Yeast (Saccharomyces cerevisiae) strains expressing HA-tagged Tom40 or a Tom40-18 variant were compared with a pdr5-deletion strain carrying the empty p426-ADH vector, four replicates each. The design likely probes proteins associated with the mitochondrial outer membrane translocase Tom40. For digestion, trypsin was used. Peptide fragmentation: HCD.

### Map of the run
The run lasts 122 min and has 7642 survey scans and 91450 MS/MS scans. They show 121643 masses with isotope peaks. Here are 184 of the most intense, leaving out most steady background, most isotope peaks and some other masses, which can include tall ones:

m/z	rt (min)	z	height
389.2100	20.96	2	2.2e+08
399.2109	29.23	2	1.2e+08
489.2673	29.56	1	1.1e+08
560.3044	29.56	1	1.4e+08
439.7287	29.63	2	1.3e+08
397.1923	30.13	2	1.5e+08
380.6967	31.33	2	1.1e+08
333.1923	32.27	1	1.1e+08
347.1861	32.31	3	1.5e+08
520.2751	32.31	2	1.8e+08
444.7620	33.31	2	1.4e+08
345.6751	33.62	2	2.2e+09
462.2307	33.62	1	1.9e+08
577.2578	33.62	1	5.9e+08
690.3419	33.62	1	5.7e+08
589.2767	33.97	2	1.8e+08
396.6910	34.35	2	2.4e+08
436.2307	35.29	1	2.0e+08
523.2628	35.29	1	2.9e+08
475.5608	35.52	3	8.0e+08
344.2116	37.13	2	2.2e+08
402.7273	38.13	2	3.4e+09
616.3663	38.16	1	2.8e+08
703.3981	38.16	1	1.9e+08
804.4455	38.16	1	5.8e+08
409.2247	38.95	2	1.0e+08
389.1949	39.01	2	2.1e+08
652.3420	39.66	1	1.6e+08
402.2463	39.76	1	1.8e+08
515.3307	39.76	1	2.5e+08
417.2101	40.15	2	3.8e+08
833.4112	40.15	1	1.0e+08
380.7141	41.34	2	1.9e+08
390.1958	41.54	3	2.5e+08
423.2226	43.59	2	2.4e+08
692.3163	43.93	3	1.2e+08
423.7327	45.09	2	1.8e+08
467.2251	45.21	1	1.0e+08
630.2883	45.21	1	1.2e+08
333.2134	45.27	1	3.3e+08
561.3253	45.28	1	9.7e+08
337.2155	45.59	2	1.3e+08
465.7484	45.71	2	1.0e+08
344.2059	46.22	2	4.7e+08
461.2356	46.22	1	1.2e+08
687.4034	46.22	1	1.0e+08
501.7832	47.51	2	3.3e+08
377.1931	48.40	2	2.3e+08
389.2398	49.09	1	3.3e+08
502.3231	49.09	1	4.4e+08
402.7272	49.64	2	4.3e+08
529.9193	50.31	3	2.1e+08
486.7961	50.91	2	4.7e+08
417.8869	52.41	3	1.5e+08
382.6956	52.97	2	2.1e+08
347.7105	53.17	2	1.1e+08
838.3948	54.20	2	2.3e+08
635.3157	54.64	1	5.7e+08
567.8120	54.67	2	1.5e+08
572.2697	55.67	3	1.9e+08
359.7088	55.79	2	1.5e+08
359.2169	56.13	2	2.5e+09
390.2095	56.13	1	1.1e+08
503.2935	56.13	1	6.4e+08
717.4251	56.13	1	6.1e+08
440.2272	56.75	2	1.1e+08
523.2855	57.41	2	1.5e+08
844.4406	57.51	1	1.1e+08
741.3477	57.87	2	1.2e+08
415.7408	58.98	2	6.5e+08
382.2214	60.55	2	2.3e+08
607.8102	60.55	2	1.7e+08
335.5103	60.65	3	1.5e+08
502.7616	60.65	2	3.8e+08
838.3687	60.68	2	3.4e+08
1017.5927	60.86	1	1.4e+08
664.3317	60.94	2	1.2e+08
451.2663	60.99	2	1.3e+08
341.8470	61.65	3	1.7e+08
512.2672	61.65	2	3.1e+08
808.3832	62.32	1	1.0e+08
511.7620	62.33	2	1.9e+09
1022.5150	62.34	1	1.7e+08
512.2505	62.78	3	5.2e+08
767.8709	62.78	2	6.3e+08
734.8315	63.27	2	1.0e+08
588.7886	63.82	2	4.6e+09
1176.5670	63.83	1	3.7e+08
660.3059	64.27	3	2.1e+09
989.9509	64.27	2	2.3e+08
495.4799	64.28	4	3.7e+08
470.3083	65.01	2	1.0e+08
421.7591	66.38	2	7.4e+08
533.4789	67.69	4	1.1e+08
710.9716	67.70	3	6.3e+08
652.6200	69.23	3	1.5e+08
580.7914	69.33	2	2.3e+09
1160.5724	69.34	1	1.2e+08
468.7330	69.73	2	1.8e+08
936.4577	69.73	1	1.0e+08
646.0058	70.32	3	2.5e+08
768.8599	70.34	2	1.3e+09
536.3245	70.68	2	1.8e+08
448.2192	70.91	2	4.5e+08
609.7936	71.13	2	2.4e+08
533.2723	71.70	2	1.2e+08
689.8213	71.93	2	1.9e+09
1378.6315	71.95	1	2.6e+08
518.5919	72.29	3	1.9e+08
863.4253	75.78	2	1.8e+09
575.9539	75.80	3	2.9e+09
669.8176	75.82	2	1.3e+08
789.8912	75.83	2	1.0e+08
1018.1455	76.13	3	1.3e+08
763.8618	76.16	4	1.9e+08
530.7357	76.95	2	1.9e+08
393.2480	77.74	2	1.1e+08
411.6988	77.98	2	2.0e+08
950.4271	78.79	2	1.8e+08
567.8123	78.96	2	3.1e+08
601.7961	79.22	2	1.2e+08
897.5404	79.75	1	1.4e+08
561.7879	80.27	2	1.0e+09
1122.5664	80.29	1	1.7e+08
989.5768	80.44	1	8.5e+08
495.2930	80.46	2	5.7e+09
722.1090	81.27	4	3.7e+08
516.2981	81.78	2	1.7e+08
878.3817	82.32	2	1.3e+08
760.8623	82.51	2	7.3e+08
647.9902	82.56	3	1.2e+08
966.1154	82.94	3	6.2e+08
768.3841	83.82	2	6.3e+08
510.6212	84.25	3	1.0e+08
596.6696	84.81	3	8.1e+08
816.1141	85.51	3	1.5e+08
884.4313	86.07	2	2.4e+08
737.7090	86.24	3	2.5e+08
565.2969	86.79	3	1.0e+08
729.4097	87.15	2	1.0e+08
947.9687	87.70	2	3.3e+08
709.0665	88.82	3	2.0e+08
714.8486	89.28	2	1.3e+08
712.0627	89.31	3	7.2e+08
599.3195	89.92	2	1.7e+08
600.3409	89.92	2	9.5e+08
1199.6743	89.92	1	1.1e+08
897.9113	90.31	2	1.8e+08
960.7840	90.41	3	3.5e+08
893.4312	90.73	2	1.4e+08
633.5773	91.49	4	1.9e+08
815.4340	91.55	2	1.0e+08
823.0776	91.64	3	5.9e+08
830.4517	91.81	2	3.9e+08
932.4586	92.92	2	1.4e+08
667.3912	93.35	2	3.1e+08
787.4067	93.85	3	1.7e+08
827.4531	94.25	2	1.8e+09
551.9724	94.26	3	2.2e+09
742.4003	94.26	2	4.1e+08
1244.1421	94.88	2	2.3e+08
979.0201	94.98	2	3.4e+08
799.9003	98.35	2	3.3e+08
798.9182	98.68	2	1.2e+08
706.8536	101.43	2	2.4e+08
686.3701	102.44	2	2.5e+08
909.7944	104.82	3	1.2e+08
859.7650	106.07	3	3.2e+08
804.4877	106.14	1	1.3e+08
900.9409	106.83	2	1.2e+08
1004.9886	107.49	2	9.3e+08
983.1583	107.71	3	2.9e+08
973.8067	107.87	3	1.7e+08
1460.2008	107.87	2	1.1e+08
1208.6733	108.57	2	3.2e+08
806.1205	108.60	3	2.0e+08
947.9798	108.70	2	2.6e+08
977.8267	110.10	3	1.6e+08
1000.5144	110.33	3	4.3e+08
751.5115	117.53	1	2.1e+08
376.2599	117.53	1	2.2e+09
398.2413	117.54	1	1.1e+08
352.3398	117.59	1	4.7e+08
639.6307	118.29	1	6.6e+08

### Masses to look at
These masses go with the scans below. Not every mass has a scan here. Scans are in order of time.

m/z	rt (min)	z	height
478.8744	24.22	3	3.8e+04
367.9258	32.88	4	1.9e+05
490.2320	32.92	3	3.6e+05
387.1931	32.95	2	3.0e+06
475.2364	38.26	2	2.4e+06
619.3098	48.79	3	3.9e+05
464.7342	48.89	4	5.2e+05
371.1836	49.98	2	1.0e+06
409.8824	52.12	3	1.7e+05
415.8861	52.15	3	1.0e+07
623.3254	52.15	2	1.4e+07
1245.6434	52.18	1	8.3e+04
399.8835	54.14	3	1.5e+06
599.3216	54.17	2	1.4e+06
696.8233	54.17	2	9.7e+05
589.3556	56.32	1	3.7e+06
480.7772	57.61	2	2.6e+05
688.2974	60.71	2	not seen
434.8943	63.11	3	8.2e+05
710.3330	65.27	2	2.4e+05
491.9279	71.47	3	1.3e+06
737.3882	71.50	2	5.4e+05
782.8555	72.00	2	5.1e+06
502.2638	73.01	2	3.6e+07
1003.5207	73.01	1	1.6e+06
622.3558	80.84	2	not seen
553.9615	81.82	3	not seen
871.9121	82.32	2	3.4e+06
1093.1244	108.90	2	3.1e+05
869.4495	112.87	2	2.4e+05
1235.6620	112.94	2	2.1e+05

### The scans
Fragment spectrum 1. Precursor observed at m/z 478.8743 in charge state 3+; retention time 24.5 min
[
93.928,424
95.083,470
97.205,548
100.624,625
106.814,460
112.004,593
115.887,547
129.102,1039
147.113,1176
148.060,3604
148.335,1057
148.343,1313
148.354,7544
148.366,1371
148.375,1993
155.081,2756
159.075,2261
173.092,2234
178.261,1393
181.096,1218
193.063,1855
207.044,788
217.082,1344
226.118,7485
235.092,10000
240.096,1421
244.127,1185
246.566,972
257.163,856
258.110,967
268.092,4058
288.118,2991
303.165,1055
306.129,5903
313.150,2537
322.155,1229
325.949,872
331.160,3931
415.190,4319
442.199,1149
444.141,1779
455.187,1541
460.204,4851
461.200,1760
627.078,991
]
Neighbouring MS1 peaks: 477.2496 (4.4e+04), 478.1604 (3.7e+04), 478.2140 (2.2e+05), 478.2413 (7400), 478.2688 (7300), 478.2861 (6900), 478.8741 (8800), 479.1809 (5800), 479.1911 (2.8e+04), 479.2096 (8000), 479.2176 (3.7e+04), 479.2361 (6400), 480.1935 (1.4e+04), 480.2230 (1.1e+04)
Best match: unknown

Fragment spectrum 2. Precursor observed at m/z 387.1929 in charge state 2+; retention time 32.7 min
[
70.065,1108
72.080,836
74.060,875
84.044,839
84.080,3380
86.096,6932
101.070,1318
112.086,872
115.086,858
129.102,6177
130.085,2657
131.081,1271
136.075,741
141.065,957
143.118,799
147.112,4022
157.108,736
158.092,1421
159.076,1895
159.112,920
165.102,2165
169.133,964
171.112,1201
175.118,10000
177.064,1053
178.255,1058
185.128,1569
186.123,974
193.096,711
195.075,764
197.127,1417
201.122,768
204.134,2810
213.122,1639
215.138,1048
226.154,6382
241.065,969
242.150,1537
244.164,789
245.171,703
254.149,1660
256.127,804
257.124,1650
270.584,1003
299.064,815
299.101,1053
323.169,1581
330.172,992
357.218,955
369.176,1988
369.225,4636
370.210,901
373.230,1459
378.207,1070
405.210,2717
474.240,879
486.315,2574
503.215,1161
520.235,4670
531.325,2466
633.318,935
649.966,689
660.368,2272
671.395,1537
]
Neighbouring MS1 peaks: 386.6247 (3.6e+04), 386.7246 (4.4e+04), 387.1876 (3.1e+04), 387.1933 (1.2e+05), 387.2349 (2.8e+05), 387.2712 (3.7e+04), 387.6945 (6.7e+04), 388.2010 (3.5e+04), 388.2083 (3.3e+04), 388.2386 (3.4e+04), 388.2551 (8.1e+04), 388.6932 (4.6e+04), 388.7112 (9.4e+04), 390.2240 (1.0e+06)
Best match: GT(-18.01)LDSNGK [0.80] / something else [0.20]
Fragment matches:
84.080,K-NH3 immonium
86.096,L/I immonium
129.102,y1-H2O
130.085,y1-NH3
141.065,b2
147.112,y1
186.123,y2-H2O
204.134,y2
226.154,a3
254.149,b3
369.176,b4
405.210,y4
520.235,y5
633.318,y6

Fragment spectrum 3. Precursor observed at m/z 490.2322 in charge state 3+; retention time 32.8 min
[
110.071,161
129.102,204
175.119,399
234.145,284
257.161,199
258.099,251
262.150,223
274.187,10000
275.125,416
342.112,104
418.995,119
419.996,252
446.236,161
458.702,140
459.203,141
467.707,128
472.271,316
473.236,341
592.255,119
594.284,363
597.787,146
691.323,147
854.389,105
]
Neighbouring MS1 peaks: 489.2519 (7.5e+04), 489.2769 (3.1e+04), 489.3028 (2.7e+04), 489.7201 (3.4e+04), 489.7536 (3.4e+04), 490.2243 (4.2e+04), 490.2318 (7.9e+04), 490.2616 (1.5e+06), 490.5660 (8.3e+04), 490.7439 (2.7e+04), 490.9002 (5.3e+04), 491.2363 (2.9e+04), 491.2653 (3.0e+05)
Best match: HHPDKYVDQDSK [0.90]
Fragment matches:
110.071,H immonium
129.102,y1-H2O
234.145,y2
275.125,b2
592.255,y5
597.787,y10^2
691.323,y6
854.389,y7

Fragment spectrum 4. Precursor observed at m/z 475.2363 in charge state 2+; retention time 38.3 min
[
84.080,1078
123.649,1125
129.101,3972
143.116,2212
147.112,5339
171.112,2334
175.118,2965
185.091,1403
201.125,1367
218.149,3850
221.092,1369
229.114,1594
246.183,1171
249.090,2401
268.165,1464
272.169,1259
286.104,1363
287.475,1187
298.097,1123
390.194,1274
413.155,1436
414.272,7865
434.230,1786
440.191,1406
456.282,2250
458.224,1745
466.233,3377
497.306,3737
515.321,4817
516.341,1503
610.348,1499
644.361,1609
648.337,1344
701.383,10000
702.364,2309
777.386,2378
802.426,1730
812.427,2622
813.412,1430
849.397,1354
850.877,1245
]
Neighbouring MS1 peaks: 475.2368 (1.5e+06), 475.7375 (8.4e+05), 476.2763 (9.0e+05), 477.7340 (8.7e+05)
Best match: M(+15.99)TGETPVAK [0.99]
Fragment matches:
84.080,K-NH3 immonium
129.101,y1-H2O
143.116,internal-VA-CO
147.112,y1
171.112,internal-VA
185.091,b2-CH4SO
201.125,y2-NH3
218.149,y2
221.092,a2
249.090,b2
268.165,internal-PVA
414.272,y4
466.233,precursor-H2O^2
497.306,y5-H2O
515.321,y5
644.361,y6
701.383,y7
802.426,y8

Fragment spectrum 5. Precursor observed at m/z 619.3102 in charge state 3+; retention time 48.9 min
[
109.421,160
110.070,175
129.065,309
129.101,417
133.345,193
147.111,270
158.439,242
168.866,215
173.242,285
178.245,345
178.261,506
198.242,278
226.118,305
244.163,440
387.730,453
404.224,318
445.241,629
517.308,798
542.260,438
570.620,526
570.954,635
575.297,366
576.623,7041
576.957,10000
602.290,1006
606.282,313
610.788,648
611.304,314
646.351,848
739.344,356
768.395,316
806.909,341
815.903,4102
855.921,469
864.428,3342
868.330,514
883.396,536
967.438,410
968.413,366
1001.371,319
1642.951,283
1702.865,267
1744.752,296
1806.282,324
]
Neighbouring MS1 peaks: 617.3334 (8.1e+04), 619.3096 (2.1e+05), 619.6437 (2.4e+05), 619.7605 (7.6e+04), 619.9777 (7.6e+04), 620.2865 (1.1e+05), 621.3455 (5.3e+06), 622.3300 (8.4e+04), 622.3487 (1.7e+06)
Best match: GAPPTREEEDKELQTR [0.90]
Fragment matches:
129.065,b2
226.118,b3
387.730,y6^2
404.224,y3
445.241,y7^2
517.308,y4
576.623,y14^3
576.957,y14^3 M+1
646.351,y5
815.903,y13^2
855.921,y14-NH3^2
864.428,y14^2
967.438,b9

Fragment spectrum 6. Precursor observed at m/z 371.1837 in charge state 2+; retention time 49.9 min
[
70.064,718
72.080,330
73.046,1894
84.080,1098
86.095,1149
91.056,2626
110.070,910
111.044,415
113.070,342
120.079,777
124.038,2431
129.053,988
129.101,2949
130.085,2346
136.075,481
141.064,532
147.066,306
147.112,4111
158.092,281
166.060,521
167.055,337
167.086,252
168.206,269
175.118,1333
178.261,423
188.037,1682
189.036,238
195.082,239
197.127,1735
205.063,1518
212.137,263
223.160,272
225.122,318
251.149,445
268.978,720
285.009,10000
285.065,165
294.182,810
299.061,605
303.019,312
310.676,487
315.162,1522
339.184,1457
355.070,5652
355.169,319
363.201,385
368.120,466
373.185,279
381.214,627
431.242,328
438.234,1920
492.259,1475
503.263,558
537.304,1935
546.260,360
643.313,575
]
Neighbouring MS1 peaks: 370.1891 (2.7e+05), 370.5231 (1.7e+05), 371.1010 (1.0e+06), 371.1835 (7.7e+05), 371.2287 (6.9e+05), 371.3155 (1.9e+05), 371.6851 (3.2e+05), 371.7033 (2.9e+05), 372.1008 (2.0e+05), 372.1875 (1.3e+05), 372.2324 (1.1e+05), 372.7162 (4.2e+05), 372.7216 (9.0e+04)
Best match: GM(+15.99)VGSFK [0.99]
Fragment matches:
72.080,V immonium
84.080,K-NH3 immonium
120.079,F immonium
129.101,y1-H2O
130.085,y1-NH3
141.064,b2-CH4SO
147.112,y1
205.063,b2
294.182,y2
339.184,precursor-CH4SO^2
363.201,y3-H2O
381.214,y3
438.234,y4
537.304,y5

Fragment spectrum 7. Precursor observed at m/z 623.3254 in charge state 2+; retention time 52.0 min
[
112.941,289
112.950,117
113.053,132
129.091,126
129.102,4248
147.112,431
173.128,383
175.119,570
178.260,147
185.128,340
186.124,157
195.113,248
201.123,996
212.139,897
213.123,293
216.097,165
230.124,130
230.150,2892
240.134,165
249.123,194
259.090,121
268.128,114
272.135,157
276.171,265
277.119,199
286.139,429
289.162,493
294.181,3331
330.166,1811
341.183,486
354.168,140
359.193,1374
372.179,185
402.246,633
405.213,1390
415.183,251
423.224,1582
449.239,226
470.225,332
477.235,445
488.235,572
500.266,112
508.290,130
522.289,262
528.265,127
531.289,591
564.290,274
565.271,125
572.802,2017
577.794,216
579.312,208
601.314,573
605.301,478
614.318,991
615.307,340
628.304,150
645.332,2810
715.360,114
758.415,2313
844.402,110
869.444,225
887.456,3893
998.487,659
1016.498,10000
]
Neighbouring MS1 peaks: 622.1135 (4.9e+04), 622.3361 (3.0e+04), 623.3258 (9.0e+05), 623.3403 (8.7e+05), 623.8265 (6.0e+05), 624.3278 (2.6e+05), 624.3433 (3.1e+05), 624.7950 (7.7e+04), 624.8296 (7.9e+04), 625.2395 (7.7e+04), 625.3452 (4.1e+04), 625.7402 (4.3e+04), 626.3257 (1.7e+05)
Best match: TKEEINELNR [0.99]
Fragment matches:
175.119,y1
212.139,b2-H2O
213.123,b2-NH3
230.150,b2
259.090,internal-EE
272.135,y2-NH3
289.162,y2
341.183,b3-H2O
354.168,internal-EEI-H2O
359.193,b3
372.179,internal-EEI
402.246,y3
470.225,b4-H2O
488.235,b4
531.289,y4
564.290,y9-NH3^2
572.802,y9^2
601.314,b5
614.318,precursor-H2O^2
628.304,y5-NH3
645.332,y5
715.360,b6
758.415,y6
844.402,b7
869.444,y7-H2O
887.456,y7
998.487,y8-H2O
1016.498,y8

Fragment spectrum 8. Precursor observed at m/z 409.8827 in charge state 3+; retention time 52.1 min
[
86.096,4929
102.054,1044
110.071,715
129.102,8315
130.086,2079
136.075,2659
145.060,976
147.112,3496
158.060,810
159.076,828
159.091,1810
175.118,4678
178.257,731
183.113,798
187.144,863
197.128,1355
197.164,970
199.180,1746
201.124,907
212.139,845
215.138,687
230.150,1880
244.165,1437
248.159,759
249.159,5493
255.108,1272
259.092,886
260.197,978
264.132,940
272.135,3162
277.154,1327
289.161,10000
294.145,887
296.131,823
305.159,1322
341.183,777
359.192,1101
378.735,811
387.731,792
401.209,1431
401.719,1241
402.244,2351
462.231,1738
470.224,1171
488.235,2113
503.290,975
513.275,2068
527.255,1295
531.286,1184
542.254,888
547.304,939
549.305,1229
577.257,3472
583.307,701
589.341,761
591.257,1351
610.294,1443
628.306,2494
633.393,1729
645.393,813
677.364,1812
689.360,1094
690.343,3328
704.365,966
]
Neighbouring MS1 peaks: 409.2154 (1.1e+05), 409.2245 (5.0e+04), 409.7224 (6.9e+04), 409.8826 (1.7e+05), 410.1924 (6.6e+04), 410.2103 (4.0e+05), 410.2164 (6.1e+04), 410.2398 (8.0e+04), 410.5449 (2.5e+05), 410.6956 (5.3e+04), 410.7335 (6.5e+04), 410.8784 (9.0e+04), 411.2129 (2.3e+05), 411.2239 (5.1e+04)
Best match: TKEEINE(-18.01)LNR [0.50] / TKEE(-18.01)INELNR [0.30] / something else [0.20]
The site of the modification is ambiguous.
Fragment matches (top candidate):
86.096,L/I immonium
102.054,E immonium
175.118,y1
212.139,b2-H2O
230.150,b2
272.135,y2-NH3
289.161,y2
305.159,y5-H2O^2
341.183,b3-H2O
359.192,b3
402.244,y3
470.224,b4-H2O
488.235,b4
513.275,y4
527.255,b9^2
583.307,b5-H2O
610.294,y5-NH3

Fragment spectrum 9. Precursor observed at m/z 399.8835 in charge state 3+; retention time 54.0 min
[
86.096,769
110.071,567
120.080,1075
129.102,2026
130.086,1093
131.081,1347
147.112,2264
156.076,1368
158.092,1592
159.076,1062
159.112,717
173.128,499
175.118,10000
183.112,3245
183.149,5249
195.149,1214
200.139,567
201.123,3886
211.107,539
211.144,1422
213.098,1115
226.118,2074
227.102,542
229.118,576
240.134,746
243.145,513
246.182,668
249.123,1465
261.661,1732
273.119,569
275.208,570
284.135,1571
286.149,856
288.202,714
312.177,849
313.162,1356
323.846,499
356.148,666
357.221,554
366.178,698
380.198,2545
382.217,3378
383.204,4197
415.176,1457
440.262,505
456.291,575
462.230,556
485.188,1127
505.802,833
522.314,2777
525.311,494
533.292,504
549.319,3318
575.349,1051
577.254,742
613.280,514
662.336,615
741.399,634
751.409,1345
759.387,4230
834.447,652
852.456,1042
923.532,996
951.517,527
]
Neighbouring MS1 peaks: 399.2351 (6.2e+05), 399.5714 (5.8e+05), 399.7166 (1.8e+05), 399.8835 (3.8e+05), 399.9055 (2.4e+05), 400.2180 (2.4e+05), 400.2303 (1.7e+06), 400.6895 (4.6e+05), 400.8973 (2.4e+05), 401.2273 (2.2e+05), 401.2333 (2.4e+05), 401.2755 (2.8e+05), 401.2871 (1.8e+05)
Best match: EVPIPEEEKK [0.99]
Fragment matches:
86.096,L/I immonium
129.102,y1-H2O
130.086,y1-NH3
147.112,y1
201.123,a2
211.107,b2-H2O
229.118,b2
275.208,y2
323.846,y8^3
380.198,y6^2
533.292,y4
662.336,y5
759.387,y6
951.517,y8-H2O

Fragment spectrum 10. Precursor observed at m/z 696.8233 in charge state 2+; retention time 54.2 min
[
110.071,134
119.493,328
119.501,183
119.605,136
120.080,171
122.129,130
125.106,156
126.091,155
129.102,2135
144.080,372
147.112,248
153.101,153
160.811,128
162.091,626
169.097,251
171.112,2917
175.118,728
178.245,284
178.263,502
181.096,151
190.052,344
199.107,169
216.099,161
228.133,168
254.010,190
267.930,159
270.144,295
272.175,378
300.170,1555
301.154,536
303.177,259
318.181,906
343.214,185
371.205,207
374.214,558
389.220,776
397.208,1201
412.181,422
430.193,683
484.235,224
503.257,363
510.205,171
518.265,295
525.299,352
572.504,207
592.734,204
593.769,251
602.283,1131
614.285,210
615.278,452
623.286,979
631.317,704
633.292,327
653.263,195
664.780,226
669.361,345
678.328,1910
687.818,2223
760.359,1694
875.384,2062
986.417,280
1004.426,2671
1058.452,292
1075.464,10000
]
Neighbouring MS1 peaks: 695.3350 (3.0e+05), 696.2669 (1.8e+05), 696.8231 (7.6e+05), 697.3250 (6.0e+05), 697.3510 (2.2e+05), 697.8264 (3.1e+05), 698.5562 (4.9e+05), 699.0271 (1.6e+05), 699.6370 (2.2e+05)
Best match: (+42.01)-FKAEDEQEAQR [0.85] / something else [0.15]
Fragment matches:
120.080,F immonium
162.091,a1
175.118,y1
300.170,b2-H2O
301.154,b2-NH3
303.177,y2
318.181,b2
371.205,b3-H2O
374.214,y3
389.220,b3
503.257,y4
518.265,b4
593.769,y10-NH3^2
602.283,y10^2
614.285,y5-NH3
615.278,b5-H2O
631.317,y5
633.292,b5
687.818,precursor-H2O^2
760.359,y6
875.384,y7
986.417,y8-H2O
1004.426,y8
1075.464,y9

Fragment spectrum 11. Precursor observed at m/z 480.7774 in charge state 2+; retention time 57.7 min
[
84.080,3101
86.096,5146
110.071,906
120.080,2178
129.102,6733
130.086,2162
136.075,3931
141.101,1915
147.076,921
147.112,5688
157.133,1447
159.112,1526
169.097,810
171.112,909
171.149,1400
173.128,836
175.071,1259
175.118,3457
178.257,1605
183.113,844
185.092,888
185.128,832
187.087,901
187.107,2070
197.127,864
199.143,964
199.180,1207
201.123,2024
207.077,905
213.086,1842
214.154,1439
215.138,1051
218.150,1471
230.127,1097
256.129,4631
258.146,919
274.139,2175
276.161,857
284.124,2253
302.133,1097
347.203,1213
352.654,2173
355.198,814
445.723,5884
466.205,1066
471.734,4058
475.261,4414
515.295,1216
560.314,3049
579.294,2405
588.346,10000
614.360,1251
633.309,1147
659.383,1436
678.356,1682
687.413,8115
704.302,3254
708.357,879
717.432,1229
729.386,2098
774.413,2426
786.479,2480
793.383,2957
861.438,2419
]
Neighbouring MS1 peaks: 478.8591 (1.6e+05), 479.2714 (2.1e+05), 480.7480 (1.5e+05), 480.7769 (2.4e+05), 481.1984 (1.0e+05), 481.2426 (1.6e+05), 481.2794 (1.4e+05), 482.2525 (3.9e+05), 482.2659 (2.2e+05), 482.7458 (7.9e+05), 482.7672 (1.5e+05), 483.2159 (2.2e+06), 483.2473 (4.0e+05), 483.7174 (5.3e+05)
Best match: SSVVLQATR [0.99]
Fragment matches:
86.096,L/I immonium
147.076,a2
175.071,b2
175.118,y1
256.129,b3-H2O
274.139,b3
347.203,y3
355.198,b4-H2O
475.261,y4
588.346,y5
687.413,y6
786.479,y7

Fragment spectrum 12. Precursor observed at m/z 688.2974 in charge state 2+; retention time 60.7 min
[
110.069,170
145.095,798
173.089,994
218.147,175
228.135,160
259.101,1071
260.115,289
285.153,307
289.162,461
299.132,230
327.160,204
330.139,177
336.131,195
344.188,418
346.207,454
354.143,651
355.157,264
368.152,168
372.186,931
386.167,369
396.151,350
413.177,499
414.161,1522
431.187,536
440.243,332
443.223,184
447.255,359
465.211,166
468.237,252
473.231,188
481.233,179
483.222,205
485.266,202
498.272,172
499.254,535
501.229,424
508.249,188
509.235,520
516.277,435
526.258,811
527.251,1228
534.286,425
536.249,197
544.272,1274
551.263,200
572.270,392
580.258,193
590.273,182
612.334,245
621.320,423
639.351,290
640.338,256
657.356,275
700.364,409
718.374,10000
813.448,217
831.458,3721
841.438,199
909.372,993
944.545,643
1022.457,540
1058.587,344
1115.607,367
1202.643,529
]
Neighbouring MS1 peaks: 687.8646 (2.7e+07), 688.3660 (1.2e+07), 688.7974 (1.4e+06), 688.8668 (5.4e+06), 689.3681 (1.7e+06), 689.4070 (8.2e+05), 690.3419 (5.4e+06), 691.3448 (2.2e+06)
Best match: DTHLGGEDFDNR [0.55] / something else [0.45]
Fragment matches:
110.069,H immonium
289.162,y2
336.131,b3-H2O
354.143,b3
413.177,b8^2
551.263,y4
580.258,y10^2
909.372,y8
1022.457,y9

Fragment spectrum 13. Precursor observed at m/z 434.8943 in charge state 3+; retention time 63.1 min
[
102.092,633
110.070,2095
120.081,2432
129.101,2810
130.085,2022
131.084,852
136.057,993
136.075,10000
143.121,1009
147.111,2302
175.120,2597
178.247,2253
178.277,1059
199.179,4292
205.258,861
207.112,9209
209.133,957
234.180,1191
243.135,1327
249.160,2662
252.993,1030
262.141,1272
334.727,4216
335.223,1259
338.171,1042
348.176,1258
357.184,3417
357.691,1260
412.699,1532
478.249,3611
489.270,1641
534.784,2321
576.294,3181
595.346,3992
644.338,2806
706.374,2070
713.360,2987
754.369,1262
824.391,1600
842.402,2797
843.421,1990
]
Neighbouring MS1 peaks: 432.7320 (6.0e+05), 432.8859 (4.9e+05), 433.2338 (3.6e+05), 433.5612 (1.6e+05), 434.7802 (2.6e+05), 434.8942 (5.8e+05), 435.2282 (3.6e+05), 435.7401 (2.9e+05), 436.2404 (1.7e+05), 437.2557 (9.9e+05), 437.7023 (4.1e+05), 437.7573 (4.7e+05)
Best match: AYIIEHSINDK [0.99]
Fragment matches:
110.070,H immonium
129.101,y1-H2O
130.085,y1-NH3
136.075,Y immonium
147.111,y1
207.112,a2
243.135,internal-IE
262.141,y2
348.176,y6-H2O^2
357.184,y6^2
412.699,y7-H2O^2
478.249,y8^2
489.270,y4
534.784,y9^2
576.294,y5
713.360,y6
824.391,y7-H2O
842.402,y7

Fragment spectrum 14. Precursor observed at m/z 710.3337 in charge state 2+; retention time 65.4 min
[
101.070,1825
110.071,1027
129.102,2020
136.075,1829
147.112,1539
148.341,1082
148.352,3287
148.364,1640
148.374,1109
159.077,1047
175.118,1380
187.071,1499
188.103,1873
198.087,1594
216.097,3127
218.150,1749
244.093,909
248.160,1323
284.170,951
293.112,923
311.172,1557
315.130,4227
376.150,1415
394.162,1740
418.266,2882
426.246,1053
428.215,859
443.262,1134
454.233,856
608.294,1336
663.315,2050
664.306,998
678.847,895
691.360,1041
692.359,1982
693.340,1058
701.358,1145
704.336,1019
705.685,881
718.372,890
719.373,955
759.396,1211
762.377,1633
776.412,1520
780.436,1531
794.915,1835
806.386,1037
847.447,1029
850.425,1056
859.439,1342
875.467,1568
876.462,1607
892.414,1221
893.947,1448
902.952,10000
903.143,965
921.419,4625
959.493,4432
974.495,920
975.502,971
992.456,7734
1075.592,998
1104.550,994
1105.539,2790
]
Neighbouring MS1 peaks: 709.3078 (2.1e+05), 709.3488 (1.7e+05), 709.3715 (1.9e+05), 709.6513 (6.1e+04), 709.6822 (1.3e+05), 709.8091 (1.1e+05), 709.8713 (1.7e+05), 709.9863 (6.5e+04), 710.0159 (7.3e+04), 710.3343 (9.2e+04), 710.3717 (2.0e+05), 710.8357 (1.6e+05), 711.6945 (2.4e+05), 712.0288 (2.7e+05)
Best match: ADQLAN(+0.98)DTENSLK [0.65] / ADQLAN(+0.98)DTENSIK [0.35]
These differ only by I and L, which have the same mass.
Fragment matches (top candidate):
101.070,Q immonium
129.102,y1-H2O
147.112,y1
159.077,a2
187.071,b2
315.130,b3
428.215,b4
443.262,y4-H2O
608.294,y11-H2O^2
691.360,y6
806.386,y7
921.419,y8
992.456,y9
1105.539,y10

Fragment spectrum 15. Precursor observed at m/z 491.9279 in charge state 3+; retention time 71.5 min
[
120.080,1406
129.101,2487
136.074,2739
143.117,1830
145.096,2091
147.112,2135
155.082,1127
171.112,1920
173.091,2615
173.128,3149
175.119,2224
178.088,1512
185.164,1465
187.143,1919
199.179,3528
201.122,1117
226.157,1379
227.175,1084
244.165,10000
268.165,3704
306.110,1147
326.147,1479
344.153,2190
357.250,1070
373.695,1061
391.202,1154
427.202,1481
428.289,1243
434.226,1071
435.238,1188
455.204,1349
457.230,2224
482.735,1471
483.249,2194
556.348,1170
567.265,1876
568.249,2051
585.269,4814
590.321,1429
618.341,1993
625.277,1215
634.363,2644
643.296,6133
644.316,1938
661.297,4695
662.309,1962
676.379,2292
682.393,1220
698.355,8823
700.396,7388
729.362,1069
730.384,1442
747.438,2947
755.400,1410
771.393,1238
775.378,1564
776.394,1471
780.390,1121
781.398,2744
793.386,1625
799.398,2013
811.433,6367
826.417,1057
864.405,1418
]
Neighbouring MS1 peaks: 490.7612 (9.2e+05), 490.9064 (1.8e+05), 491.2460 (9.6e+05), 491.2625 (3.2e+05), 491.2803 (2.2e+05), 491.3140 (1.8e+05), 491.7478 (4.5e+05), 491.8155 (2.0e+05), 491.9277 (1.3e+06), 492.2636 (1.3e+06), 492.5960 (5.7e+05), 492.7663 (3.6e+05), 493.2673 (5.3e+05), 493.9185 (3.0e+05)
Best match: TSHTFSIGSQALPK [0.99]
Fragment matches:
120.080,F immonium
147.112,y1
226.157,y2-H2O
244.165,y2
326.147,b3
357.250,y3
427.202,b4
428.289,y4
556.348,y5
643.296,b6-H2O
661.297,b6
682.393,y7-H2O
700.396,y7

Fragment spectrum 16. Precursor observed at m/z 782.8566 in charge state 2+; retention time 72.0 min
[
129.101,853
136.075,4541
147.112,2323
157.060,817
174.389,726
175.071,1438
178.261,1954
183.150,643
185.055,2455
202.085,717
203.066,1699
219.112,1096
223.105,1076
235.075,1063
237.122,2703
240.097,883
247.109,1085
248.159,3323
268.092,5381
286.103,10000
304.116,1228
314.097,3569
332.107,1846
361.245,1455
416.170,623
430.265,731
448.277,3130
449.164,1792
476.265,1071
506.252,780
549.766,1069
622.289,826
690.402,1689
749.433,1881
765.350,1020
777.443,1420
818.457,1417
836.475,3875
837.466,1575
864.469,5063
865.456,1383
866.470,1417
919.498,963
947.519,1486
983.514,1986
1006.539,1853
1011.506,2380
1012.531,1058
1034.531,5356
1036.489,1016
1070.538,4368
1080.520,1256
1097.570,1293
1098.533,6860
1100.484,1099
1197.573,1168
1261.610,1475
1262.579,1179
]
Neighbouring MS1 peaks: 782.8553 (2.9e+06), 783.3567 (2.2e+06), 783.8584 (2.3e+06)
Best match: DSTYSM(+15.99)SST(+27.99)LSLTK [0.55] / DSTYSM(+15.99)S(+27.99)STLSLTK [0.10] / DSTYSM(+15.99)SS(+27.99)TLSLTK [0.10] / DSTYS(+27.99)M(+15.99)SSTLSLTK [0.05] / something else [0.20]
The site of the modification is ambiguous.
Fragment matches (top candidate):
129.101,y1-H2O
136.075,Y immonium
147.112,y1
175.071,a2
185.055,b2-H2O
203.066,b2
235.075,internal-SM(+15.99)
248.159,y2
286.103,b3-H2O
304.116,b3
361.245,y3
430.265,y4-H2O
448.277,y4
449.164,b4-H2O
506.252,y9^2
549.766,y10^2
622.289,y11-H2O^2
690.402,y6
777.443,y7
864.469,y8
1011.506,y9
1034.531,y10-CH4SO
1080.520,y10-H2O
1098.533,y10
1261.610,y11

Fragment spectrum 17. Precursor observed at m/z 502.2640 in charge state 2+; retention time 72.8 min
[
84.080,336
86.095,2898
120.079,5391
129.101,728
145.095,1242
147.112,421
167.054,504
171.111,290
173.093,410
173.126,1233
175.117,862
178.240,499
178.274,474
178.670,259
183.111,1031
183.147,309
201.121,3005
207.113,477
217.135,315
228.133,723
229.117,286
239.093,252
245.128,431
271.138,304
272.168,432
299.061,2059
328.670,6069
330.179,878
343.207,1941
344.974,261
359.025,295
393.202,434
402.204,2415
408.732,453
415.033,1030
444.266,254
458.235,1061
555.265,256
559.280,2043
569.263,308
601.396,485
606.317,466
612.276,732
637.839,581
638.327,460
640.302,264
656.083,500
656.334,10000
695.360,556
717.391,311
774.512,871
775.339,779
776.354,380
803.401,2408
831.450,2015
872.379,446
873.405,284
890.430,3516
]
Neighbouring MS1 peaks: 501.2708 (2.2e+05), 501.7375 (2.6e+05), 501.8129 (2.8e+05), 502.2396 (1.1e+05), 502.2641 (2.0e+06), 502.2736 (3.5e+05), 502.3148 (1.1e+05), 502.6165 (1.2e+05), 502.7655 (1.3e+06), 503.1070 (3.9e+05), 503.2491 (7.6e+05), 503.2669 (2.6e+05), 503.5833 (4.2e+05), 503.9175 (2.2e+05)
Best match: ISFPTDAPR [0.99]
Fragment matches:
86.095,L/I immonium
120.079,F immonium
173.126,a2
175.117,y1
183.111,b2-H2O
201.121,b2
245.128,internal-FP
271.138,y5-H2O^2
272.168,y2
328.670,y6^2
330.179,b3-H2O
343.207,y3
393.202,y7-H2O^2
402.204,y7^2
458.235,y4
559.280,y5
638.327,y6-H2O
656.334,y6
803.401,y7
873.405,y8-NH3
890.430,y8

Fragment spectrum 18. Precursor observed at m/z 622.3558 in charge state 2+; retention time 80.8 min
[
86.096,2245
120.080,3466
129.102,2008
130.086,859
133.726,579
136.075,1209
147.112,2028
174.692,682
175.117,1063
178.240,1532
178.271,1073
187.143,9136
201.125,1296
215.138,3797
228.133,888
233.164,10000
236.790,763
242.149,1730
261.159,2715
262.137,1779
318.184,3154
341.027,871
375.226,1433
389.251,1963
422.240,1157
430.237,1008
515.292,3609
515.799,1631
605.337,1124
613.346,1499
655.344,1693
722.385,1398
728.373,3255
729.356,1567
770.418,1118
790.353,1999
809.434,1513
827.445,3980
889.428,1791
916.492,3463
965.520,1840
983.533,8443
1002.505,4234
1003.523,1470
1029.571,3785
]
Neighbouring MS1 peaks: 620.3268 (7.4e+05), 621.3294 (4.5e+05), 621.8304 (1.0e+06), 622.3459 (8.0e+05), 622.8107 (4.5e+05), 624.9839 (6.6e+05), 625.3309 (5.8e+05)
Best match: TILGHTFVLDK [0.99]
Fragment matches:
86.096,L/I immonium
120.080,F immonium
129.102,y1-H2O
130.086,y1-NH3
147.112,y1
187.143,a2
215.138,b2
262.137,y2
375.226,y3
430.237,y7^2
515.292,y9^2
605.337,b6-H2O
613.346,precursor-H2O^2
770.418,b7
916.492,y8
1029.571,y9

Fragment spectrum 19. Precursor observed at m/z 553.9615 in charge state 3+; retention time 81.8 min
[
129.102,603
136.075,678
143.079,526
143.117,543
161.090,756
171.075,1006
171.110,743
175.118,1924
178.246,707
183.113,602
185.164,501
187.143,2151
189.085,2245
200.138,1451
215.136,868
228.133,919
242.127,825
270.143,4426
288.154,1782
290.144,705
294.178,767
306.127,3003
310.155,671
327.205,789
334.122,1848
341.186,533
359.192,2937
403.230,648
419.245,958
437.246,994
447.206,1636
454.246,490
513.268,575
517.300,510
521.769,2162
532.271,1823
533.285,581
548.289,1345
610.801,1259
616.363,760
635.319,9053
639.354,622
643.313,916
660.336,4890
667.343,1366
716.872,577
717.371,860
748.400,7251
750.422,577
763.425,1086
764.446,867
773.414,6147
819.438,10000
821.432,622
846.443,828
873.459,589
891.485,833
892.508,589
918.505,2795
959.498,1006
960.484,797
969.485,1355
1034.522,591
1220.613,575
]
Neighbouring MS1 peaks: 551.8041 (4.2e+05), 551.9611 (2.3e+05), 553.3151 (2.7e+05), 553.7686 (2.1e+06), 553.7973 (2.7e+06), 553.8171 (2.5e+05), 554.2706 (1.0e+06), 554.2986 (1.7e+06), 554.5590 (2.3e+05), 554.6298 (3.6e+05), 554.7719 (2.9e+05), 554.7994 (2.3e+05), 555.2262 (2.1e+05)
Best match: NLVIGESTWEEVKR [0.99]
Fragment matches:
175.118,y1
200.138,a2
228.133,b2
327.205,b3
548.289,precursor-NH3^3
610.801,y10^2
667.343,y11^2
716.872,y12^2
717.371,y12^2 M+1
773.414,y13^2
846.443,y6
1034.522,y8
Further peaks fit a co-eluting peptide: STVAISEIMR (2+), giving b2 189.085, b3 288.154, b4 359.192, y3 419.245, y5 635.319, y6 748.400, y7 819.438, y8 918.505

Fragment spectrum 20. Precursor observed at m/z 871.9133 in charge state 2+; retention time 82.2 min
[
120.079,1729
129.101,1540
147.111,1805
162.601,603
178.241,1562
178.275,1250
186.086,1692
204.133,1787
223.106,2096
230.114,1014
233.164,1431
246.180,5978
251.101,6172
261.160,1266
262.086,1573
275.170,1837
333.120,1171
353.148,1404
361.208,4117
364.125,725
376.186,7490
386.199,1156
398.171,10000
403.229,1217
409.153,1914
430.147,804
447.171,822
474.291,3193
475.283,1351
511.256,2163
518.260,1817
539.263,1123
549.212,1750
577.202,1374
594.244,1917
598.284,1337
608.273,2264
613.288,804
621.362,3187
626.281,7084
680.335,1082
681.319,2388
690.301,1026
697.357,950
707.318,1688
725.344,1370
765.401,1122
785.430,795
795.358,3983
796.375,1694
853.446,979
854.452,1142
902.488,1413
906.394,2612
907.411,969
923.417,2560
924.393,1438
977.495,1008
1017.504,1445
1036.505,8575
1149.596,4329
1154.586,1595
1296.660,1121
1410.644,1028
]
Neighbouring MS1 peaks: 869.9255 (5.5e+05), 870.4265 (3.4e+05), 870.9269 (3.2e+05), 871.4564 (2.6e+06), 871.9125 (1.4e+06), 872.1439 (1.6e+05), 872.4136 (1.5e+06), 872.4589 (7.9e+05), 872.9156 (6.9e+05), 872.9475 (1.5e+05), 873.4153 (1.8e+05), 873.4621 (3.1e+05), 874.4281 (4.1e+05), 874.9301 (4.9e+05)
Best match: GQM(+15.99)NFILQNYDQAGK [0.99]
Fragment matches:
120.079,F immonium
129.101,y1-H2O
147.111,y1
186.086,b2
204.133,y2
275.170,y3
333.120,b3
386.199,y4-NH3
403.229,y4
409.153,internal-M(+15.99)NF
430.147,b4-NH3
447.171,b4
518.260,y5
577.202,b5-NH3
594.244,b5
681.319,y6
690.301,b6-NH3
707.318,b6
795.358,y7
906.394,y8-NH3
923.417,y8
1036.505,y9
1149.596,y10
1296.660,y11

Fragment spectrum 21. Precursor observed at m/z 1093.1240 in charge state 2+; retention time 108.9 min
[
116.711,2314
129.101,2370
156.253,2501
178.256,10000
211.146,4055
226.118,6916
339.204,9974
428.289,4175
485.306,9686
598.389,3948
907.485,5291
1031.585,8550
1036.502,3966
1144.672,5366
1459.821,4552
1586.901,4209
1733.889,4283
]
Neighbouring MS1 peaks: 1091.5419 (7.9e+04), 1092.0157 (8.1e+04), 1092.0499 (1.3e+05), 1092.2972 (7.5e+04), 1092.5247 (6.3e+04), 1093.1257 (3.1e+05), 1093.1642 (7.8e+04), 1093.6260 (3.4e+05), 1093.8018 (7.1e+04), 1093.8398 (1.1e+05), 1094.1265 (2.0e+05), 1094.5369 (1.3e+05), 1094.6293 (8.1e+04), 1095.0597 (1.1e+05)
Best match: IPQIFQSNLITNFALGPALK [0.90]
Fragment matches:
129.101,y1-H2O
211.146,b2
226.118,internal-PQ
339.204,b3
428.289,y4
485.306,y5
598.389,y6
1031.585,y10
1144.672,y11
1586.901,y15

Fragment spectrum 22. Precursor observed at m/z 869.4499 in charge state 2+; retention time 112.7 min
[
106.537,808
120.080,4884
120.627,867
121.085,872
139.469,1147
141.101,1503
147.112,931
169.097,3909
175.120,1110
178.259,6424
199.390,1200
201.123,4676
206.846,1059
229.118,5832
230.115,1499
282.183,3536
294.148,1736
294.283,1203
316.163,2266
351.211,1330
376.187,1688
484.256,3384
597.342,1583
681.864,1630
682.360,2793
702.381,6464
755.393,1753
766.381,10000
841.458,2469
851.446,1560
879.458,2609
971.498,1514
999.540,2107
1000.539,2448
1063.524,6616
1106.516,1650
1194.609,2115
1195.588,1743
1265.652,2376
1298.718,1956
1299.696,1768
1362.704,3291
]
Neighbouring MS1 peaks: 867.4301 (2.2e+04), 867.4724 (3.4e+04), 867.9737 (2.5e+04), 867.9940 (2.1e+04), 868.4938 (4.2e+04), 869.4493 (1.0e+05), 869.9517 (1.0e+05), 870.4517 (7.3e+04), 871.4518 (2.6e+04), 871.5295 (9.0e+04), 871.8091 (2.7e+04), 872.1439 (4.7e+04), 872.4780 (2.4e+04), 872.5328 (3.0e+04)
Best match: DLFPALW(+15.99)IPDLFM(+15.99)K [0.75] / something else [0.25]
Fragment matches:
120.080,F immonium
121.085,F immonium M+1
141.101,internal-PA-CO
147.112,y1
169.097,internal-PA
201.123,a2
229.118,b2
282.183,internal-PAL
294.148,y2
316.163,internal-LW(+15.99)
376.187,b3
484.256,internal-PALW(+15.99)
597.342,internal-PALW(+15.99)I
681.864,y11^2
702.381,y6-CH4SO
755.393,y12^2
766.381,y6
879.458,y7
1063.524,y8-H2O
1194.609,y9
1265.652,y10
1298.718,y11-CH4SO
1362.704,y11

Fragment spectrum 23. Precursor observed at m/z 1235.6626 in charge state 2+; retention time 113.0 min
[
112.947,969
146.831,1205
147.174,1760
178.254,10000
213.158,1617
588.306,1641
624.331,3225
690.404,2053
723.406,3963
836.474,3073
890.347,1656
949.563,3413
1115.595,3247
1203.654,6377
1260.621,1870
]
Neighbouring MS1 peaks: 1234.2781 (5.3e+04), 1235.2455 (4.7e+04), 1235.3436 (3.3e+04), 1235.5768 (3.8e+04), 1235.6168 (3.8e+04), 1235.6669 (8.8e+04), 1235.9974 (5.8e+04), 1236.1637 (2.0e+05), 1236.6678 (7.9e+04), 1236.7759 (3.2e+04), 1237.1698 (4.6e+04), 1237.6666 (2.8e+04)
Best match: PPTTQVVLLSATM(+15.99)PNDVLEVTTK [0.90]
Fragment matches:
213.158,internal-VL
624.331,b6
690.404,y6
723.406,b7
836.474,b8
949.563,b9
1115.595,y10
1203.654,precursor-CH4SO^2

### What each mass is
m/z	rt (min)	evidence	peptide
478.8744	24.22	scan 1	no label
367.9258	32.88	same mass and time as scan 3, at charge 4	HHPDKYVDQDSK
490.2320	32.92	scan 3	HHPDKYVDQDSK
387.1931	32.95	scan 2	GT(-18.01)LDSNGK (uncertain)
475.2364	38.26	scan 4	M(+15.99)TGETPVAK
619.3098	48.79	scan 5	GAPPTREEEDKELQTR
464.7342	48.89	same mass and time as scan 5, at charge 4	GAPPTREEEDKELQTR
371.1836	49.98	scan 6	GM(+15.99)VGSFK
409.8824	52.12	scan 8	TKEEINE(-18.01)LNR (only a guess)
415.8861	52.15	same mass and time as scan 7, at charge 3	TKEEINELNR
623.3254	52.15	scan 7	TKEEINELNR
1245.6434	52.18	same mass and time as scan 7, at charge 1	TKEEINELNR
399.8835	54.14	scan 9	EVPIPEEEKK
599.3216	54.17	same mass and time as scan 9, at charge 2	EVPIPEEEKK
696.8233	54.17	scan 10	(+42.01)-FKAEDEQEAQR
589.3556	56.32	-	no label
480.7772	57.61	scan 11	SSVVLQATR
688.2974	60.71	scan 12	DTHLGGEDFDNR (uncertain)
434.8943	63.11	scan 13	AYIIEHSINDK
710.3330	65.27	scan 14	ADQLAN(+0.98)DTENSLK (I or L uncertain)
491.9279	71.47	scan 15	TSHTFSIGSQALPK
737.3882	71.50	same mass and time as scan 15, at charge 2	TSHTFSIGSQALPK
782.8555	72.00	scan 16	DSTYSM(+15.99)SST(+27.99)LSLTK (site uncertain)
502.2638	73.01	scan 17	ISFPTDAPR
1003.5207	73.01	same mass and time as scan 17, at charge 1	ISFPTDAPR
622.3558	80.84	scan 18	TILGHTFVLDK
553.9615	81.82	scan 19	NLVIGESTWEEVKR
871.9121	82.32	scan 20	GQM(+15.99)NFILQNYDQAGK
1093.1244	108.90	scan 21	IPQIFQSNLITNFALGPALK
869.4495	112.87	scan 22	DLFPALW(+15.99)IPDLFM(+15.99)K (uncertain)
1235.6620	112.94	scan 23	PPTTQVVLLSATM(+15.99)PNDVLEVTTK